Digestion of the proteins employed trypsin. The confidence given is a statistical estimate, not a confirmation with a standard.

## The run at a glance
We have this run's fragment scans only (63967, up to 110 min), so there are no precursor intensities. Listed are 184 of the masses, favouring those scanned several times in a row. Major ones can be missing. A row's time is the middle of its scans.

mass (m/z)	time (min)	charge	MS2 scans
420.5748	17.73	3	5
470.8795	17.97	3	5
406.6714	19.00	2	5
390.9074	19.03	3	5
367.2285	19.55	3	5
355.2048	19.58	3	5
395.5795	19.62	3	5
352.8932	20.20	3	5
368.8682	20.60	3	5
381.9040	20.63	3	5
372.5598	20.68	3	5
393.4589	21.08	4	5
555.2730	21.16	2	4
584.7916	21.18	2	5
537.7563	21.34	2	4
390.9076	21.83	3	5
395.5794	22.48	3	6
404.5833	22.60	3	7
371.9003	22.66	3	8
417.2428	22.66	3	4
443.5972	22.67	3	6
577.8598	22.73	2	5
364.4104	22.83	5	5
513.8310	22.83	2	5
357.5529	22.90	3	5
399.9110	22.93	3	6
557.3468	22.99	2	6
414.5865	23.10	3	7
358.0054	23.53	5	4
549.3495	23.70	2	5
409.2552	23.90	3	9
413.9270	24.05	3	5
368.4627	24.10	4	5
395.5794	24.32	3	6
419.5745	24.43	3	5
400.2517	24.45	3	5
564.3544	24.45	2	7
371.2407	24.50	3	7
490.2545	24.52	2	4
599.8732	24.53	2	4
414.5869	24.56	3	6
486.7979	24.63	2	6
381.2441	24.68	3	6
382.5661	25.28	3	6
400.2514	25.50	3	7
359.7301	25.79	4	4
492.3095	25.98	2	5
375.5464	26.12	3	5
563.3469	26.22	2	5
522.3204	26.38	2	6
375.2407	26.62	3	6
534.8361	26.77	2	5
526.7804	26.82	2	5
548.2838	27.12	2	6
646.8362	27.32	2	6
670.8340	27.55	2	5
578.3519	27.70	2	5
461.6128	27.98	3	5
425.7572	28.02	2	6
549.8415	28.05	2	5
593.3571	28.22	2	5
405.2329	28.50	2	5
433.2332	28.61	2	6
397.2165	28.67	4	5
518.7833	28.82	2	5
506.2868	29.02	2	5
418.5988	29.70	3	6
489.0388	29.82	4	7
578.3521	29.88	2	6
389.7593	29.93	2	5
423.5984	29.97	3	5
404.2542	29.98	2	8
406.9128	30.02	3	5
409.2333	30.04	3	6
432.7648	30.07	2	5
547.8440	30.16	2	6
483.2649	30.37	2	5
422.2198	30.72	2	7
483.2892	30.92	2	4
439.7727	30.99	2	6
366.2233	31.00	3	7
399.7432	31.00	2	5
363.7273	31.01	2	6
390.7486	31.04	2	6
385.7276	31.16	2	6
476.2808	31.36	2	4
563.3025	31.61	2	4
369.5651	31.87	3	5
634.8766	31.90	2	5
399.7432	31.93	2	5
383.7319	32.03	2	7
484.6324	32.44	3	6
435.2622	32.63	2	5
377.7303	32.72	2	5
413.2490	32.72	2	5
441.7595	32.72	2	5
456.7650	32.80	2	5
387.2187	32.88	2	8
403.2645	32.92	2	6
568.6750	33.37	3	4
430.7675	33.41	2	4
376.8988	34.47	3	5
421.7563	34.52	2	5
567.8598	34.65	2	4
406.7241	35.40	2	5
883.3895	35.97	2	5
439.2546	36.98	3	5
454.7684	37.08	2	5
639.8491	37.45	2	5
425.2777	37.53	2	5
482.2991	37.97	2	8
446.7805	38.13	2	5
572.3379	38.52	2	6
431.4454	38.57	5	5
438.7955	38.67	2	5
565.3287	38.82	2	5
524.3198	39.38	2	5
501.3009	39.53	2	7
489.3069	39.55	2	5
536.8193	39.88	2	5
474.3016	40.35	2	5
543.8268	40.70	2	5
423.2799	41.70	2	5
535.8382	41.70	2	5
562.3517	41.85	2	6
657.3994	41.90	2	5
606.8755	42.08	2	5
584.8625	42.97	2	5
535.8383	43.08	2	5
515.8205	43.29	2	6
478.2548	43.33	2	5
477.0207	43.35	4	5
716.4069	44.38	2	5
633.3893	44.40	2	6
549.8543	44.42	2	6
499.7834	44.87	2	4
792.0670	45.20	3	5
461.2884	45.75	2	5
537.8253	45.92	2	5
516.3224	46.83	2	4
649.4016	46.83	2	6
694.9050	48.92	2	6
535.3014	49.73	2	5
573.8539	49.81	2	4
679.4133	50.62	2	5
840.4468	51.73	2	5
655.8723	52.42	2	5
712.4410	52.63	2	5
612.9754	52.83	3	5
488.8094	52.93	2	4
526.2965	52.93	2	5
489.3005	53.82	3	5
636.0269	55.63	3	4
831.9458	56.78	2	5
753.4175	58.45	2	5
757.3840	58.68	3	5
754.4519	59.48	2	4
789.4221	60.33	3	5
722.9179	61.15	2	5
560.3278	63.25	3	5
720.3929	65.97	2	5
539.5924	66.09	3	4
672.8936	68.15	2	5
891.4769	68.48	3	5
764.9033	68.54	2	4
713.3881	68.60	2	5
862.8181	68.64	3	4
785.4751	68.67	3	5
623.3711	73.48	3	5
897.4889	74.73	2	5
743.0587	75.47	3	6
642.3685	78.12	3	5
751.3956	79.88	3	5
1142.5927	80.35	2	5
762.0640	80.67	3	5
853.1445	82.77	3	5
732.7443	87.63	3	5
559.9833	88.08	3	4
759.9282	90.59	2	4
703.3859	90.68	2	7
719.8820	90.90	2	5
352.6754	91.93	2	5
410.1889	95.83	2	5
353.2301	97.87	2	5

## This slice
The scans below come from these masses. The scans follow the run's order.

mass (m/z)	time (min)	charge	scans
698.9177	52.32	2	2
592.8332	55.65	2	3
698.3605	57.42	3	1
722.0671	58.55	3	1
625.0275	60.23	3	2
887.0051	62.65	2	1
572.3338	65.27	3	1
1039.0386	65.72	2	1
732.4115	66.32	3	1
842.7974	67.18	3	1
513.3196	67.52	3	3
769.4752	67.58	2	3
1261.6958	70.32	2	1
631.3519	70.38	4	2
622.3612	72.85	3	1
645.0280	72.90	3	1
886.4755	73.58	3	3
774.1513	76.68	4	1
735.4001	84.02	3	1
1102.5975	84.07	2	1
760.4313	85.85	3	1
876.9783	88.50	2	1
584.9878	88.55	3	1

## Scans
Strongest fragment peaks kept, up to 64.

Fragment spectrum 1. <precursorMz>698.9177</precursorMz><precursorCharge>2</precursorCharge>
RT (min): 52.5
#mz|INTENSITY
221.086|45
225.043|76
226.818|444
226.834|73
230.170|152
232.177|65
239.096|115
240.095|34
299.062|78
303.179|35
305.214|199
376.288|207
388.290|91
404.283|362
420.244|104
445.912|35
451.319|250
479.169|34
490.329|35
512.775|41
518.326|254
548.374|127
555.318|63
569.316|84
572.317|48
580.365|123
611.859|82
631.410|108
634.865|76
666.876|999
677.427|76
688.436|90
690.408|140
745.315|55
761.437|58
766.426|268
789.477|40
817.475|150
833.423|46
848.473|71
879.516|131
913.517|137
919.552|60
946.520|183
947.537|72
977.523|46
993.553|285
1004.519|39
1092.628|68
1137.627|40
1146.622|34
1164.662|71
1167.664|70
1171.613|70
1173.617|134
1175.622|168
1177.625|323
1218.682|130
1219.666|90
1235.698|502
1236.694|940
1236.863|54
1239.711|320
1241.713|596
Ranked matches: {"[TMTpro]-VNLGEEK[TMTpro]": "high"}
What each peak is: 451.319 [y1], 580.365 [y2], 766.426 [y4], 879.516 [y5], 993.553 [y6], 404.283 [b1], 518.326 [b2], 631.410 [b3], 688.436 [b4], 817.475 [b5], 946.520 [b6], 376.288 [a1], 490.329 [a2], 789.477 [a5], 690.408 [precursor-17(2+)], 305.214 [cleaved tag]

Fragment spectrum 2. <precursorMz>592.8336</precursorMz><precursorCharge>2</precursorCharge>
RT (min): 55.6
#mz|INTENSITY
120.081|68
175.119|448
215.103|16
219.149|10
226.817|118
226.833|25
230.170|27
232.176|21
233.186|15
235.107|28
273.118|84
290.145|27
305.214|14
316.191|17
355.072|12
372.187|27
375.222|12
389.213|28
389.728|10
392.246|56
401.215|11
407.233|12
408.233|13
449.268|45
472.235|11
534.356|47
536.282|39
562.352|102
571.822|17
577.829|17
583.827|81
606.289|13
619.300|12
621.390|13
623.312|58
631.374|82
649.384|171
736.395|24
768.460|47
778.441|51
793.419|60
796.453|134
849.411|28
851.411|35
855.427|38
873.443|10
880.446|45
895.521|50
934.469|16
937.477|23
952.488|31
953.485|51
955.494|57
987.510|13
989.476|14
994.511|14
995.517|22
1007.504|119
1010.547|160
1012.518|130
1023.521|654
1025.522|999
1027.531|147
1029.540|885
Ranked matches: {"[TMTpro]-SGISFVDR": "high"}
What each peak is: 175.119 [y1], 290.145 [y2], 389.213 [y3], 536.282 [y4], 623.312 [y5], 736.395 [y6], 793.419 [y7], 392.246 [b1], 449.268 [b2], 562.352 [b3], 649.384 [b4], 796.453 [b5], 895.521 [b6], 1010.547 [b7], 273.118 [y2-17], 372.187 [y3-17], 606.289 [y5-17], 631.374 [b4-18], 778.441 [b5-18], 534.356 [a3], 621.390 [a4], 768.460 [a5], 583.827 [precursor-18(2+)], 120.081 [imm(F)], 305.214 [cleaved tag]

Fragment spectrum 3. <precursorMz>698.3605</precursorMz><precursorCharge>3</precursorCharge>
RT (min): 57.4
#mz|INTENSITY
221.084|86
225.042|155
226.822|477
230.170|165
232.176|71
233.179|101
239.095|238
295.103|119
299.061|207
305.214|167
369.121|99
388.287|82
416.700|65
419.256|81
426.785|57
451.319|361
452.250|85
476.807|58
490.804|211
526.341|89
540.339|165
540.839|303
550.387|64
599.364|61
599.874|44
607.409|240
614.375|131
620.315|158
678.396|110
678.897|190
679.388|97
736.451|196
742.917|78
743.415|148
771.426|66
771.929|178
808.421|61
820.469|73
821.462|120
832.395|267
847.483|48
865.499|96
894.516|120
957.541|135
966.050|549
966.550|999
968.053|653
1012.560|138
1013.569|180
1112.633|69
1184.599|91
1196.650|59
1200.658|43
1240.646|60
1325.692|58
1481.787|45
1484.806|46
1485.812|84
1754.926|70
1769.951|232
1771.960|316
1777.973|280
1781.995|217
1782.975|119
Ranked matches: {"[TMTpro]-M[Oxidation]LNETPALAPDGQPYR": "fairly high"}
What each peak is: 620.315 [y5], 832.395 [y7], 416.700 [y7(2+)], 1184.599 [y11], 452.250 [b1], 808.421 [b4], 305.214 [cleaved tag]
Another precursor seems to contribute: [TMTpro]-NK[TMTpro]EVFEEGVK[TMTpro] (3+), giving 451.319 [y1], 550.387 [y2], 607.409 [y3], 736.451 [y4], 865.499 [y5], 1012.560 [y6]

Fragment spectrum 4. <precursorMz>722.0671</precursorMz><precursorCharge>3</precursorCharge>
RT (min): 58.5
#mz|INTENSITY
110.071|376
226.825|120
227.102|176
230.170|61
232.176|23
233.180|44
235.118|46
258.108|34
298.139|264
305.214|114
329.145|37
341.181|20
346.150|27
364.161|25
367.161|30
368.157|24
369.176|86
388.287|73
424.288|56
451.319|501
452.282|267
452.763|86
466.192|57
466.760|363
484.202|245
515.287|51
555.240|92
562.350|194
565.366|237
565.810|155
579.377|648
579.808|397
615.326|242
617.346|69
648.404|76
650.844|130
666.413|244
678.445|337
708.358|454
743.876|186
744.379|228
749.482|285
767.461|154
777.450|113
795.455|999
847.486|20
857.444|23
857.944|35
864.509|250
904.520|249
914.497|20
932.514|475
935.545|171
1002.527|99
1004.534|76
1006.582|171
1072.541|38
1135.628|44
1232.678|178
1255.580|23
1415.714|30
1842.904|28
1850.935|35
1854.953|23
Ranked matches: {"[TMTpro]-FITEHPEAADAVQK[TMTpro]": "high"}
What each peak is: 451.319 [y1], 579.377 [y2], 678.445 [y3], 749.482 [y4], 864.509 [y5], 935.545 [y6], 1006.582 [y7], 1135.628 [y8], 1232.678 [y9], 452.282 [b1], 565.366 [b2], 666.413 [b3], 795.455 [b4], 932.514 [b5], 466.760 [b5(2+)], 515.287 [b6(2+)], 579.808 [b7(2+)], 615.326 [b8(2+)], 650.844 [b9(2+)], 1415.714 [b10], 708.358 [b10(2+)], 743.876 [b11(2+)], 857.444 [b13(2+)], 562.350 [y2-17], 847.486 [y5-17], 648.404 [b3-18], 777.450 [b4-18], 914.497 [b5-18], 424.288 [a1], 767.461 [a4], 904.520 [a5], 227.102 [internal PE], 235.118 [internal HP], 258.108 [internal AAD], 298.139 [internal PEA], 329.145 [internal AADA], 346.150 [internal EHP-18], 364.161 [internal EHP], 368.157 [internal TEH], 369.176 [internal PEAA], 484.202 [internal PEAAD], 555.240 [internal PEAADA], 110.071 [imm(H)], 305.214 [cleaved tag], 744.379 [b11(2+) 13C], 857.944 [b13(2+) 13C]

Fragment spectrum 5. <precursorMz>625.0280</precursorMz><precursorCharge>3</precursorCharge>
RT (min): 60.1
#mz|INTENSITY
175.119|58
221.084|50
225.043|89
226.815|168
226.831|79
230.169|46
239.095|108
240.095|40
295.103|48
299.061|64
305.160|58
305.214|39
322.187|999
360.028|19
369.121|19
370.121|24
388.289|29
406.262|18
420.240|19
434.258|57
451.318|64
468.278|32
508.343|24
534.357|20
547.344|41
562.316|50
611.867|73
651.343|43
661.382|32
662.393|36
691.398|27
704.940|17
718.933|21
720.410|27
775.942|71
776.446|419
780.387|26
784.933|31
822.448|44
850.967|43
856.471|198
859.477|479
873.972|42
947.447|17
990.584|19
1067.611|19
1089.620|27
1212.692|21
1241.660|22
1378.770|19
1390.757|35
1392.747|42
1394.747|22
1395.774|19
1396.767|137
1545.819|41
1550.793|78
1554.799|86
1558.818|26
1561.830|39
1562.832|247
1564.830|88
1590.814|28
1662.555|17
Ranked matches: {"[TMTpro]-EQVK[TMTpro]ETLDFR": "high"}
What each peak is: 175.119 [y1], 322.187 [y2], 651.343 [y5], 780.387 [y6], 1212.692 [y7], 720.410 [y9(2+)], 434.258 [b1], 562.316 [b2], 661.382 [b3], 547.344 [b4(2+)], 611.867 [b5(2+)], 662.393 [b6(2+)], 718.933 [b7(2+)], 776.446 [b8(2+)], 305.160 [y2-17], 406.262 [a1], 305.214 [cleaved tag]

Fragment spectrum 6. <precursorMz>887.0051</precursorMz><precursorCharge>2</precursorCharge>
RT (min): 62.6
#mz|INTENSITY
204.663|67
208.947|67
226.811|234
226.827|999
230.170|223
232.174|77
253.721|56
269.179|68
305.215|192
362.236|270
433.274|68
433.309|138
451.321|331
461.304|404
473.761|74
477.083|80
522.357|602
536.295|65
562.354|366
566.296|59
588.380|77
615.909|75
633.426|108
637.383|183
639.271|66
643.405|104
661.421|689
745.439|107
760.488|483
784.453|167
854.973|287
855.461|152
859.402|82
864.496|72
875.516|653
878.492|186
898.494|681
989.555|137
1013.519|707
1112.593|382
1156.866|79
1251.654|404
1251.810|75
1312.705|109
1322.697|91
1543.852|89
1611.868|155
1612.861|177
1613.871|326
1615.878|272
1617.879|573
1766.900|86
Ranked matches: {"[TMTpro]-GVTVVN[Deamidated]NFDAK[TMTpro]": "high"}
What each peak is: 451.321 [y1], 522.357 [y2], 637.383 [y3], 784.453 [y4], 898.494 [y5], 1013.519 [y6], 1112.593 [y7], 1312.705 [y9], 362.236 [b1], 461.304 [b2], 562.354 [b3], 661.421 [b4], 760.488 [b5], 875.516 [b6], 989.555 [b7], 1251.654 [b9], 1322.697 [b10], 643.405 [b4-18], 433.309 [a2], 633.426 [a4], 878.492 [precursor-17(2+)], 305.215 [cleaved tag]

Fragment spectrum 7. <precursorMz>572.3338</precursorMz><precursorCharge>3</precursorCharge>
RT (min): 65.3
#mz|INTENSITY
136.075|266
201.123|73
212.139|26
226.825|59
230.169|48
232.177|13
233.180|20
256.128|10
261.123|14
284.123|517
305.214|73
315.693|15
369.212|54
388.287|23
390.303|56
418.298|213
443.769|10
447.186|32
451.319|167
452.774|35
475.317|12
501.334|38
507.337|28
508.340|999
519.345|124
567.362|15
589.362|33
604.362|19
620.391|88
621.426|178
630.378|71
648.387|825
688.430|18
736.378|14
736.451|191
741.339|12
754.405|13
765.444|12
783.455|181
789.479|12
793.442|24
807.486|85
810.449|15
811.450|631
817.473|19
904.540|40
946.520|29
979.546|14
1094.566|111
Ranked matches: {"[TMTpro]-ITEYPADIGK[TMTpro]": "high"}
What each peak is: 451.319 [y1], 508.340 [y2], 621.426 [y3], 736.451 [y4], 807.486 [y5], 904.540 [y6], 452.774 [y6(2+)], 418.298 [b1], 519.345 [b2], 648.387 [b3], 811.450 [b4], 979.546 [b6], 1094.566 [b7], 789.479 [y5-18], 443.769 [y6-18(2+)], 501.334 [b2-18], 630.378 [b3-18], 793.442 [b4-18], 390.303 [a1], 620.391 [a3], 783.455 [a4], 261.123 [internal YP], 284.123 [internal PAD], 447.186 [internal YPAD], 136.075 [imm(Y)], 305.214 [cleaved tag]

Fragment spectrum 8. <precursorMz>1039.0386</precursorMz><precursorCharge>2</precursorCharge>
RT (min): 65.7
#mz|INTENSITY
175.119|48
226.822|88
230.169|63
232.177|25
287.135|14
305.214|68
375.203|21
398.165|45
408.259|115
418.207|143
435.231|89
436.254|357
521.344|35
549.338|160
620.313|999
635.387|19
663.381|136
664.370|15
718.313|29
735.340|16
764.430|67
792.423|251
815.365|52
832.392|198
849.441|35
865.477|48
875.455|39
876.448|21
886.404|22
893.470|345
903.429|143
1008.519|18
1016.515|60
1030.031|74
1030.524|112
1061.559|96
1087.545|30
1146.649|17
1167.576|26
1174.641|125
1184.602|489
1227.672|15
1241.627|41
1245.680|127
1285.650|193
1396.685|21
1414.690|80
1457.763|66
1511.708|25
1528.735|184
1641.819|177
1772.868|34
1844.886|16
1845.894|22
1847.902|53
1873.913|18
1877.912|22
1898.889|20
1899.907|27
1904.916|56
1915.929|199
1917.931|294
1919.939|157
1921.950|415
Compared with scan 3, the neutral mass is about 16.00 Da lighter. Recurring here: that scan's y5, y7 and y11. Shifted by that mass: scan 3's b1 to 436.254, b4 to 792.423.
Ranked matches: {"[TMTpro]-MLNETPALAPDGQPYR": "high"}
What each peak is: 175.119 [y1], 435.231 [y3], 620.313 [y5], 735.340 [y6], 832.392 [y7], 903.429 [y8], 1016.515 [y9], 1087.545 [y10], 1184.602 [y11], 1285.650 [y12], 1414.690 [y13], 1528.735 [y14], 1641.819 [y15], 436.254 [b1], 549.338 [b2], 663.381 [b3], 792.423 [b4], 893.470 [b5], 1061.559 [b7], 1174.641 [b8], 1245.680 [b9], 1457.763 [b11], 418.207 [y3-17], 718.313 [y6-17], 815.365 [y7-17], 886.404 [y8-17], 1167.576 [y11-17], 1396.685 [y13-18], 1511.708 [y14-17], 875.455 [b5-18], 876.448 [b5-17], 1227.672 [b9-18], 408.259 [a1], 521.344 [a2], 635.387 [a3], 764.430 [a4], 865.477 [a5], 1146.649 [a8], 1030.031 [precursor-18(2+)], 1030.524 [precursor-17(2+)], 398.165 [internal PDGQ], 305.214 [cleaved tag]

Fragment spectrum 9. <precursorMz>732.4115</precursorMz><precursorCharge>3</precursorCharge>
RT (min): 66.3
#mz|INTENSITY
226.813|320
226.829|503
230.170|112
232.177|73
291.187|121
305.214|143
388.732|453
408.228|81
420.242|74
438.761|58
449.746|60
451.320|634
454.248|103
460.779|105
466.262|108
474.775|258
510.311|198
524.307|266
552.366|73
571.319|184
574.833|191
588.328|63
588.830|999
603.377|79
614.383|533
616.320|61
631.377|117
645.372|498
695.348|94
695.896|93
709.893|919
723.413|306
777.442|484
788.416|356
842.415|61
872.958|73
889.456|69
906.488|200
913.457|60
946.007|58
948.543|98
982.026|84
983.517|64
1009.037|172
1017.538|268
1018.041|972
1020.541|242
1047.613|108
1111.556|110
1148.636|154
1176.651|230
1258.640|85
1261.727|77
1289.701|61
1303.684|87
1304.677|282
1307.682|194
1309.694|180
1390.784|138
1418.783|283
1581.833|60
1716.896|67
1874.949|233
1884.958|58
Ranked matches: {"[TMTpro]-SRIDTAVELEYYK[TMTpro]": "high"}
What each peak is: 451.320 [y1], 614.383 [y2], 777.442 [y3], 906.488 [y4], 388.732 [b4(2+)], 948.543 [b6], 474.775 [b6(2+)], 1047.613 [b7], 524.307 [b7(2+)], 1176.651 [b8], 588.830 [b8(2+)], 645.372 [b9(2+)], 1418.783 [b10], 709.893 [b10(2+)], 1581.833 [b11], 872.958 [b12(2+)], 889.456 [y4-17], 466.262 [b6-17(2+)], 1390.784 [a10], 305.214 [cleaved tag]

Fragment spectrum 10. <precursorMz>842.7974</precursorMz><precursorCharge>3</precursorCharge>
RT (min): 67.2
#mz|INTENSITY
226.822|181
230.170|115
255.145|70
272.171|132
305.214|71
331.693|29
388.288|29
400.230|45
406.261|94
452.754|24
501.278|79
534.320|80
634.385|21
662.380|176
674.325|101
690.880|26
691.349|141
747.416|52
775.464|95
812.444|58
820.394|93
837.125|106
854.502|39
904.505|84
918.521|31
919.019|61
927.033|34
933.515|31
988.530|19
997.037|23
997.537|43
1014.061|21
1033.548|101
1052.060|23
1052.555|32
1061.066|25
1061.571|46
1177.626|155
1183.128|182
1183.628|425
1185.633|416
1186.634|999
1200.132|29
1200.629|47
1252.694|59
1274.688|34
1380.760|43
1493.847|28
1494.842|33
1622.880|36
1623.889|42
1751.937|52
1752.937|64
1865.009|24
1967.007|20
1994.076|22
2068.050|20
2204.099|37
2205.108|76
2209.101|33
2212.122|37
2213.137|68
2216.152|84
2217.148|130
Ranked matches: {"[TMTpro]-TQQIEELQK[TMTpro]EW[Trp->Kynurenin]TQPR": "fairly high"}
What each peak is: 272.171 [y2], 400.230 [y3], 501.278 [y4], 691.349 [y5], 820.394 [y6], 1252.694 [y7], 1380.760 [y8], 690.880 [y8(2+)], 1493.847 [y9], 747.416 [y9(2+)], 1622.880 [y10], 1751.937 [y11], 1865.009 [y12], 997.037 [y13(2+)], 1061.066 [y14(2+)], 406.261 [b1], 534.320 [b2], 662.380 [b3], 775.464 [b4], 904.505 [b5], 1033.548 [b6], 1274.688 [b8], 918.521 [b10(2+)], 255.145 [y2-17], 674.325 [y5-17], 988.530 [y13-17(2+)], 1052.060 [y14-18(2+)], 1052.555 [y14-17(2+)], 634.385 [a3], 837.125 [precursor-17(3+)], 305.214 [cleaved tag], 919.019 [b10(2+) 13C], 997.537 [y13(2+) 13C], 1061.571 [y14(2+) 13C], 1494.842 [y9 13C], 1623.889 [y10 13C], 1752.937 [y11 13C]

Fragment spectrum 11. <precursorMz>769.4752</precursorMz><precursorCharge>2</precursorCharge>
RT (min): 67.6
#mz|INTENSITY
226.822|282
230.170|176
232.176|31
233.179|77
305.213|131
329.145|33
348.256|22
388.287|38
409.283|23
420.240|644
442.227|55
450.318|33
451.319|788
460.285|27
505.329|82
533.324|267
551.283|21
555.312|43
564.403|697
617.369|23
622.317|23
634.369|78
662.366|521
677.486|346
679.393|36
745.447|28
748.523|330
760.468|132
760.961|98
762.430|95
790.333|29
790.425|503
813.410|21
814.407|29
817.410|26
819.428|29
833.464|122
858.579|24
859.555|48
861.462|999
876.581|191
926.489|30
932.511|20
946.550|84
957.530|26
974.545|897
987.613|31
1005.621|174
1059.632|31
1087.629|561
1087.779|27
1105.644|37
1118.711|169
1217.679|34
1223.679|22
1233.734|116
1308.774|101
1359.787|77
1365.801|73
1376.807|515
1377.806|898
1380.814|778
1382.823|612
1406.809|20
Ranked matches: {"[TMTpro]-DIEQAIIK[TMTpro]": "high"}
What each peak is: 451.319 [y1], 564.403 [y2], 677.486 [y3], 748.523 [y4], 876.581 [y5], 1005.621 [y6], 1118.711 [y7], 420.240 [b1], 533.324 [b2], 662.366 [b3], 790.425 [b4], 861.462 [b5], 974.545 [b6], 1087.629 [b7], 859.555 [y5-17], 987.613 [y6-18], 505.329 [a2], 634.369 [a3], 762.430 [a4], 833.464 [a5], 946.550 [a6], 1059.632 [a7], 760.468 [precursor-18(2+)], 760.961 [precursor-17(2+)], 329.145 [internal EQA], 442.227 [internal IEQA], 305.213 [cleaved tag]

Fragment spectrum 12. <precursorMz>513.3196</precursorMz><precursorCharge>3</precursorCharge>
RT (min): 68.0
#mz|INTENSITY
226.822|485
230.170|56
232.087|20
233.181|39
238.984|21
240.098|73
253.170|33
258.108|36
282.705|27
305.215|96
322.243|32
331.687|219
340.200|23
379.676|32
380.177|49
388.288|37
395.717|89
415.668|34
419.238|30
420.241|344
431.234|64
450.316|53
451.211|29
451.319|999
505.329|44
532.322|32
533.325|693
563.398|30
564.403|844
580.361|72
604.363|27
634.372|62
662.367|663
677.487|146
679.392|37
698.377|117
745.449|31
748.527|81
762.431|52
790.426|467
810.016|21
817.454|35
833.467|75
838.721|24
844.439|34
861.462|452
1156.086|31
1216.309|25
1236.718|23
The same neutral mass as scan 11, in a different charge state and at about the same time. Shared peaks include scan 11's b2, b3, b4, b5, y1, y2, y3 and y4.
Ranked matches: {"[TMTpro]-DIEQAIIK[TMTpro]": "high"}
What each peak is: 451.319 [y1], 564.403 [y2], 282.705 [y2(2+)], 677.487 [y3], 748.527 [y4], 420.241 [b1], 533.325 [b2], 662.367 [b3], 790.426 [b4], 861.462 [b5], 844.439 [b5-17], 505.329 [a2], 634.372 [a3], 762.431 [a4], 833.467 [a5], 240.098 [internal EQ-18], 258.108 [internal EQ], 305.215 [cleaved tag]

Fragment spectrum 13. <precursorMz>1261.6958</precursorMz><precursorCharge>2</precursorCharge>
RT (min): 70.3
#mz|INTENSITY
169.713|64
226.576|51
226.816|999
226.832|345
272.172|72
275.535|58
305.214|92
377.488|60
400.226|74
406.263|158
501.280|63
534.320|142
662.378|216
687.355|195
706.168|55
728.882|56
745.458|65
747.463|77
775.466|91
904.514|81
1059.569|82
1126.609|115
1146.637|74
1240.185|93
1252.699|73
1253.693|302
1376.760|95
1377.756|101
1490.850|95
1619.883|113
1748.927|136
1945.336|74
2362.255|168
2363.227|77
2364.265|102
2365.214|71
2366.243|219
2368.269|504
Against scan 10, this peptide measures about 3.99 Da lighter. Recurring here: scan 10's b1, b2, b3, b4, b5, y2, y3 and y4. Shifted by that mass: scan 10's y5 to 687.355, y8 to 1376.760.
Ranked matches: {"[TMTpro]-TQQIEELQK[TMTpro]EWTQPR": "high"}
What each peak is: 272.172 [y2], 400.226 [y3], 501.280 [y4], 687.355 [y5], 1376.760 [y8], 406.263 [b1], 534.320 [b2], 662.378 [b3], 775.466 [b4], 904.514 [b5], 1146.637 [b7], 1252.699 [precursor-18(2+)], 305.214 [cleaved tag], 1377.756 [y8 13C]

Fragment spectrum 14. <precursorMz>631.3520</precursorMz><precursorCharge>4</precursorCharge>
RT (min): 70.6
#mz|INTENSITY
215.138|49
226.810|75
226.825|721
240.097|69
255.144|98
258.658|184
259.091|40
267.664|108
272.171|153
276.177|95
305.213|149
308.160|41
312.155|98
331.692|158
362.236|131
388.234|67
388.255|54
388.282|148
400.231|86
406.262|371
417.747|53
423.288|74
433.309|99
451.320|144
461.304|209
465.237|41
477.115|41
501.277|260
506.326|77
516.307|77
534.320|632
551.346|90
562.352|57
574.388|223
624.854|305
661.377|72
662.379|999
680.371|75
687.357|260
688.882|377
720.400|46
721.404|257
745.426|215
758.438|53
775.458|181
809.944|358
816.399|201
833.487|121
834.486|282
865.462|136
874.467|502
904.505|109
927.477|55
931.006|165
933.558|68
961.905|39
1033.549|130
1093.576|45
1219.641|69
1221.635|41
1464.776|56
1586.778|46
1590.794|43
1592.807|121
The same neutral mass as scan 13, at another charge and at about the same time. Shared peaks include that scan's b2, b3, b4, b5, y2, y3, y4 and y5.
Ranked matches: {"[TMTpro]-TQQIEELQK[TMTpro]EWTQPR": "high"}
What each peak is: 272.171 [y2], 400.231 [y3], 501.277 [y4], 687.357 [y5], 816.399 [y6], 624.854 [y7(2+)], 688.882 [y8(2+)], 745.426 [y9(2+)], 809.944 [y10(2+)], 874.467 [y11(2+)], 931.006 [y12(2+)], 406.262 [b1], 534.320 [b2], 662.379 [b3], 775.458 [b4], 904.505 [b5], 1033.549 [b6], 255.144 [y2-17], 680.371 [y8-17(2+)], 865.462 [y11-18(2+)], 516.307 [b2-18], 758.438 [b4-17], 506.326 [a2], 259.091 [internal EE], 562.352 [internal K[TMTpro]E], 305.213 [cleaved tag]

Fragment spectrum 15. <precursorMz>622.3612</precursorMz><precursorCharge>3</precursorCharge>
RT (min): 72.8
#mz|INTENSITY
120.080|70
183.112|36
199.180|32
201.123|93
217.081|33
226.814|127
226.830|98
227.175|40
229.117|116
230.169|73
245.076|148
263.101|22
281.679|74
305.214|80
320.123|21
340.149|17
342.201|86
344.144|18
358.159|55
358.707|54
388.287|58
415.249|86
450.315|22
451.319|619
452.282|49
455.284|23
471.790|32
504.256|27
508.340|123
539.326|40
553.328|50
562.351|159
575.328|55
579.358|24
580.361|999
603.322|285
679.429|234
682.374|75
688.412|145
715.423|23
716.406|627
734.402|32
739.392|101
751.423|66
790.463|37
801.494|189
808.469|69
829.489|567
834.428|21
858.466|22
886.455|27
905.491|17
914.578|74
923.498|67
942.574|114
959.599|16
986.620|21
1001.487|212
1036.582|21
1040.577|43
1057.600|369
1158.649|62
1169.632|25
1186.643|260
Ranked matches: {"RPYSVILLDEVEK[TMTpro]": "high"}
What each peak is: 451.319 [y1], 580.361 [y2], 679.429 [y3], 808.469 [y4], 923.498 [y5], 1036.582 [y6], 504.256 [b4], 603.322 [b5], 716.406 [b6], 358.707 [b6(2+)], 829.489 [b7], 415.249 [b7(2+)], 942.574 [b8], 471.790 [b8(2+)], 1057.600 [b9], 1186.643 [b10], 562.351 [y2-18], 281.679 [y2-18(2+)], 790.463 [y4-18], 905.491 [y5-18], 1040.577 [b9-17], 575.328 [a5], 688.412 [a6], 801.494 [a7], 914.578 [a8], 1158.649 [a10], 199.180 [internal IL-28], 201.123 [internal LD-28], 217.081 [internal DE-28], 227.175 [internal IL], 229.117 [internal LD], 245.076 [internal DE], 340.149 [internal LDE-18], 342.201 [internal LLD], 344.144 [internal DEV], 358.159 [internal LDE], 455.284 [internal ILLD], 305.214 [cleaved tag]

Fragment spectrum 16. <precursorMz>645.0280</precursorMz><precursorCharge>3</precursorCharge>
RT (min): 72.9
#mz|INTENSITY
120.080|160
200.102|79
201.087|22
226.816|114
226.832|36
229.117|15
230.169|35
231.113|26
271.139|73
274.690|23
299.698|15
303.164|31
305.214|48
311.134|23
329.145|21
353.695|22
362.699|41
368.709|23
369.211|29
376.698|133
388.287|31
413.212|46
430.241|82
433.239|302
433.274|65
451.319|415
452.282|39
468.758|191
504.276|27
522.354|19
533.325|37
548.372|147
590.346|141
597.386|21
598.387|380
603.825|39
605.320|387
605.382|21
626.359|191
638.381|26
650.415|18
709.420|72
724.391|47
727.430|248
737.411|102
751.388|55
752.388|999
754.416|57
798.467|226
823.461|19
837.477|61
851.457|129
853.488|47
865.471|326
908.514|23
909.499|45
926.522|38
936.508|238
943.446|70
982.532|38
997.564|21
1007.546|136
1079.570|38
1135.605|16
Ranked matches: {"[TMTpro]-QGDFLAAQAEFK[TMTpro]": "high"}
What each peak is: 451.319 [y1], 598.387 [y2], 299.698 [y2(2+)], 727.430 [y3], 798.467 [y4], 926.522 [y5], 997.564 [y6], 433.274 [b1], 605.320 [b3], 752.388 [b4], 865.471 [b5], 936.508 [b6], 1007.546 [b7], 1135.605 [b8], 709.420 [y3-18], 908.514 [y5-18], 909.499 [y5-17], 724.391 [a4], 837.477 [a5], 200.102 [internal AQ], 201.087 [internal AE], 271.139 [internal AAQ], 311.134 [internal QAE-18], 329.145 [internal QAE], 120.080 [imm(F)], 305.214 [cleaved tag]
Another precursor seems to contribute: [TMTpro]-DLGFNVEVQPVPGTR (3+), giving 430.241 [y4], 533.325 [b2], 590.346 [b3], 626.359 [y6], 737.411 [b4], 754.416 [y7], 851.457 [b5], 853.488 [y8], 982.532 [y9], 1079.570 [b7]

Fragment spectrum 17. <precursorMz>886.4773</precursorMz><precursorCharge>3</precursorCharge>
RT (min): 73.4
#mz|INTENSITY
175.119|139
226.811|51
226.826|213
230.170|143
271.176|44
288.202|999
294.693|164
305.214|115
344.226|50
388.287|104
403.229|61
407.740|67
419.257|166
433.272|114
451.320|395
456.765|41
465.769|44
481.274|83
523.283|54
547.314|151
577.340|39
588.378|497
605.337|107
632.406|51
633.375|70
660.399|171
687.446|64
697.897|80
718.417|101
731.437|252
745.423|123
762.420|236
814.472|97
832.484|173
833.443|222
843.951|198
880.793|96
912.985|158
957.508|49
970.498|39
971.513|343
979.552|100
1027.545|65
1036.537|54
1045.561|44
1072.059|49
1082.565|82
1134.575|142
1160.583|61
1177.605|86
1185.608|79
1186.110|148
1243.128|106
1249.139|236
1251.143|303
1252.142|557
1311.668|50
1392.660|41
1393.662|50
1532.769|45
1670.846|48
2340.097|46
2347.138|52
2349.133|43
Ranked matches: {"[TMTpro]-NWIDK[TMTpro]EEYPQ[Deamidated]SAAIDLR": "high"}
What each peak is: 175.119 [y1], 288.202 [y2], 403.229 [y3], 745.423 [y7], 971.513 [y9], 1134.575 [y10], 1392.660 [y12], 912.985 [y13(2+)], 970.498 [y14(2+)], 419.257 [b1], 605.337 [b2], 718.417 [b3], 833.443 [b4], 633.375 [b5(2+)], 697.897 [b6(2+)], 762.420 [b7(2+)], 843.951 [b8(2+)], 1185.608 [b15(2+)], 271.176 [y2-17], 577.340 [a2], 880.793 [precursor-17(3+)], 305.214 [cleaved tag], 1186.110 [b15(2+) 13C], 1393.662 [y12 13C]

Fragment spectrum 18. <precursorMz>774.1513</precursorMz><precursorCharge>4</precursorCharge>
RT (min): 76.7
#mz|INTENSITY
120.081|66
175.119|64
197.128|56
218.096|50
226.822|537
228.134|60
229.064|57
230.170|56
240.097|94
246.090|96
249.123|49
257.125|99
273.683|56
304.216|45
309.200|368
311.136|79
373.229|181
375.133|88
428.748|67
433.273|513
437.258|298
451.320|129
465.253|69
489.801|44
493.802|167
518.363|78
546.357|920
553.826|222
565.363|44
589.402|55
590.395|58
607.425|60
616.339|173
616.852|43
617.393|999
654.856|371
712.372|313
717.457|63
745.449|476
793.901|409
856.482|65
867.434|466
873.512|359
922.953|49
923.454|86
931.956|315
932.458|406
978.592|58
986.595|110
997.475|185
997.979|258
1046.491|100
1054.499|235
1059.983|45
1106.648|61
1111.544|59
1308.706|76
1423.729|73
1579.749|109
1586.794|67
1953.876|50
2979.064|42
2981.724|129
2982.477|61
Ranked matches: {"[TMTpro]-QLAQQLNMEFYDSDQEIEK[TMTpro]R": "high"}
What each peak is: 175.119 [y1], 607.425 [y2], 304.216 [y2(2+)], 978.592 [y5], 489.801 [y5(2+)], 1106.648 [y6], 553.826 [y6(2+)], 1308.706 [y8], 654.856 [y8(2+)], 1423.729 [y9], 712.372 [y9(2+)], 1586.794 [y10], 793.901 [y10(2+)], 867.434 [y11(2+)], 931.956 [y12(2+)], 997.475 [y13(2+)], 1054.499 [y14(2+)], 433.273 [b1], 546.357 [b2], 617.393 [b3], 745.449 [b4], 873.512 [b5], 986.595 [b6], 590.395 [y2-17], 922.953 [y12-18(2+)], 923.454 [y12-17(2+)], 856.482 [b5-17], 518.363 [a2], 589.402 [a3], 717.457 [a4], 218.096 [internal NM-28], 228.134 [internal LN], 246.090 [internal NM], 257.125 [internal QQ], 375.133 [internal NME], 120.081 [imm(F)], 932.458 [y12(2+) 13C], 997.979 [y13(2+) 13C]

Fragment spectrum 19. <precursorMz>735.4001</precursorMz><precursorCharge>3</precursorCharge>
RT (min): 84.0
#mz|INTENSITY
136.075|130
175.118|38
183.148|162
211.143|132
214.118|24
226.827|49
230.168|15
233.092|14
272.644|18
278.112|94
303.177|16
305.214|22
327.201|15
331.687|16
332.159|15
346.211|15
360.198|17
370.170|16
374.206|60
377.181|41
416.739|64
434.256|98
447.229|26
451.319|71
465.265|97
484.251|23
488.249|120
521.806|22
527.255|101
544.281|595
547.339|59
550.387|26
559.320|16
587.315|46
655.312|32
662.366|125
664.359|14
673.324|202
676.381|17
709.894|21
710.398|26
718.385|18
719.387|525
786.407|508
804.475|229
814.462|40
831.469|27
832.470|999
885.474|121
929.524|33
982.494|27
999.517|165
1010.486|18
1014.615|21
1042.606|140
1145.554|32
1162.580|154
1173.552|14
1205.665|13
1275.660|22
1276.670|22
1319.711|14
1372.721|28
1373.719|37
Ranked matches: {"[TMTpro]-EIDGLPIYNVIEPGSQR": "high"}
What each peak is: 175.118 [y1], 303.177 [y2], 447.229 [y4], 544.281 [y5], 272.644 [y5(2+)], 673.324 [y6], 786.407 [y7], 885.474 [y8], 999.517 [y9], 1162.580 [y10], 1275.660 [y11], 1372.721 [y12], 434.256 [b1], 547.339 [b2], 662.366 [b3], 719.387 [b4], 832.470 [b5], 929.524 [b6], 1042.606 [b7], 1205.665 [b8], 1319.711 [b9], 527.255 [y5-17], 655.312 [y6-18], 982.494 [y9-17], 1145.554 [y10-17], 814.462 [b5-18], 804.475 [a5], 1014.615 [a7], 183.148 [internal LP-28], 211.143 [internal LP], 214.118 [internal NV], 278.112 [internal YN], 327.201 [internal NVI], 370.170 [internal PGSQ], 374.206 [internal PIY], 377.181 [internal YNV], 488.249 [internal PIYN], 587.315 [internal PIYNV], 136.075 [imm(Y)], 305.214 [cleaved tag], 1276.670 [y11 13C], 1373.719 [y12 13C]

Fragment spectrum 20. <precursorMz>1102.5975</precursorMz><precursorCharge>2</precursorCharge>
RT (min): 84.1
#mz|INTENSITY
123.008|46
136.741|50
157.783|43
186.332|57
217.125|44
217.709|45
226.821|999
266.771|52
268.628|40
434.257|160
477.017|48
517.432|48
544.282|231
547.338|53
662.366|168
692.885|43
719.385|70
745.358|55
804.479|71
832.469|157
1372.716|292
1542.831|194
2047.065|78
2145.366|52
Same neutral mass as scan 19, at another charge and at about the same time. Shared peaks include scan 19's b1, b2, b3, b4, b5, y5 and y12.
Ranked matches: {"[TMTpro]-EIDGLPIYNVIEPGSQR": "fairly high"}
What each peak is: 544.282 [y5], 1372.716 [y12], 1542.831 [y14], 434.257 [b1], 547.338 [b2], 662.366 [b3], 719.385 [b4], 832.469 [b5], 804.479 [a5]

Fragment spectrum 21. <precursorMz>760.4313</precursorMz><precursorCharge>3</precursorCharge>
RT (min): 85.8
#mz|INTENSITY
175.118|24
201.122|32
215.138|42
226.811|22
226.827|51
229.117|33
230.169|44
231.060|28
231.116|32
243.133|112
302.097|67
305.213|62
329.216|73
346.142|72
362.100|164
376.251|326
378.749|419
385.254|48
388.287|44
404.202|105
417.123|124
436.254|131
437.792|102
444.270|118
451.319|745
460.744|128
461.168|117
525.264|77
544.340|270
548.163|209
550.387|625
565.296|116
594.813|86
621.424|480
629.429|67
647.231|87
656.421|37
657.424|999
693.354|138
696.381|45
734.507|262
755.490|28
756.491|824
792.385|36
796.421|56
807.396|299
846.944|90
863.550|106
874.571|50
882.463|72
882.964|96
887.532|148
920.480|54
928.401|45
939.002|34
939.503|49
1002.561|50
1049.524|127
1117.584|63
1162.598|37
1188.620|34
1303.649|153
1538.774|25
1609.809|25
Ranked matches: {"[TMTpro]-APAIVMDDADLELAVK[TMTpro]": "high"}
What each peak is: 451.319 [y1], 550.387 [y2], 621.424 [y3], 734.507 [y4], 863.550 [y5], 376.251 [b1], 544.340 [b3], 657.424 [b4], 756.491 [b5], 887.532 [b6], 1002.561 [b7], 1117.584 [b8], 1188.620 [b9], 1303.649 [b10], 629.429 [a4], 201.122 [internal DL-28], 215.138 [internal LE-28], 229.117 [internal DL], 231.060 [internal DD], 231.116 [internal VM], 243.133 [internal LE], 302.097 [internal DDA], 346.142 [internal VMD], 362.100 [internal MDD], 417.123 [internal DDAD], 461.168 [internal VMDD], 305.213 [cleaved tag]

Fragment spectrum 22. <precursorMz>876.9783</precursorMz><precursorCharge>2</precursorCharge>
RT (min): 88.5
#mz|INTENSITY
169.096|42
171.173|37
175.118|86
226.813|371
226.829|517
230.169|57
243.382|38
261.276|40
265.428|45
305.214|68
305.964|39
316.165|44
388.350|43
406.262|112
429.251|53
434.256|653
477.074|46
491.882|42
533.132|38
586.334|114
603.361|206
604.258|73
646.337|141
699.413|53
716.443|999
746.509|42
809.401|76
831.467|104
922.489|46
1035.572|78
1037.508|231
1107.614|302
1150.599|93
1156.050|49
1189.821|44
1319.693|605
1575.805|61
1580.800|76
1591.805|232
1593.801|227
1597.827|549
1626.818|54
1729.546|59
Ranked matches: {"[TMTpro]-EPDYLDIPAFLR": "high"}
What each peak is: 175.118 [y1], 603.361 [y5], 716.443 [y6], 831.467 [y7], 1107.614 [y9], 1319.693 [y11], 434.256 [b1], 646.337 [b3], 809.401 [b4], 922.489 [b5], 1037.508 [b6], 1150.599 [b7], 586.334 [y5-17], 699.413 [y6-17], 406.262 [a1], 169.096 [internal PA], 316.165 [internal PAF], 429.251 [internal IPAF], 604.258 [internal PDYLD], 305.214 [cleaved tag]

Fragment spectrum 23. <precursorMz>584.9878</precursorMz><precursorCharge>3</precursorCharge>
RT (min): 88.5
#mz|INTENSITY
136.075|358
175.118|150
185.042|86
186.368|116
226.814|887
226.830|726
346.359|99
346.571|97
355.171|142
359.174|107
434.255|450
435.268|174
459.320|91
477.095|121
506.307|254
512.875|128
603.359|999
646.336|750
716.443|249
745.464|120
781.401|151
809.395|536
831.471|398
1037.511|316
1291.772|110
Same neutral mass as scan 22, in a different charge state and at about the same time. Shared peaks include that scan's b1, b3, b4, b6, y1, y5, y6 and y7.
Ranked matches: {"[TMTpro]-EPDYLDIPAFLR": "high"}
What each peak is: 175.118 [y1], 435.268 [y3], 506.307 [y4], 603.359 [y5], 716.443 [y6], 831.471 [y7], 434.255 [b1], 646.336 [b3], 809.395 [b4], 1037.511 [b6], 781.401 [a4], 136.075 [imm(Y)]

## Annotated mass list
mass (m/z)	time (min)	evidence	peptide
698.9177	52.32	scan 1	[TMTpro]-VNLGEEK[TMTpro]
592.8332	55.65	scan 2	[TMTpro]-SGISFVDR
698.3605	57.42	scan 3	[TMTpro]-M[Oxidation]LNETPALAPDGQPYR
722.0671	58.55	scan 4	[TMTpro]-FITEHPEAADAVQK[TMTpro]
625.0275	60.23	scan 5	[TMTpro]-EQVK[TMTpro]ETLDFR
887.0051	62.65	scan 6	[TMTpro]-GVTVVN[Deamidated]NFDAK[TMTpro]
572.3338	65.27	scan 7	[TMTpro]-ITEYPADIGK[TMTpro]
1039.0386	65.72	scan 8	[TMTpro]-MLNETPALAPDGQPYR
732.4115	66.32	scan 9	[TMTpro]-SRIDTAVELEYYK[TMTpro]
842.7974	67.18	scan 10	[TMTpro]-TQQIEELQK[TMTpro]EW[Trp->Kynurenin]TQPR
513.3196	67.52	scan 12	[TMTpro]-DIEQAIIK[TMTpro]
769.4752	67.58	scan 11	[TMTpro]-DIEQAIIK[TMTpro]
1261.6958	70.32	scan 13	[TMTpro]-TQQIEELQK[TMTpro]EWTQPR
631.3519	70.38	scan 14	[TMTpro]-TQQIEELQK[TMTpro]EWTQPR
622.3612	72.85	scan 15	RPYSVILLDEVEK[TMTpro]
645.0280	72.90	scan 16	[TMTpro]-QGDFLAAQAEFK[TMTpro]
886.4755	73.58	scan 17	[TMTpro]-NWIDK[TMTpro]EEYPQ[Deamidated]SAAIDLR
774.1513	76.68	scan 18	[TMTpro]-QLAQQLNMEFYDSDQEIEK[TMTpro]R
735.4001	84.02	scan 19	[TMTpro]-EIDGLPIYNVIEPGSQR
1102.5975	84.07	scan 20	[TMTpro]-EIDGLPIYNVIEPGSQR
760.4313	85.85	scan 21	[TMTpro]-APAIVMDDADLELAVK[TMTpro]
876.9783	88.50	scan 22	[TMTpro]-EPDYLDIPAFLR
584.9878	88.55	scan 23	[TMTpro]-EPDYLDIPAFLR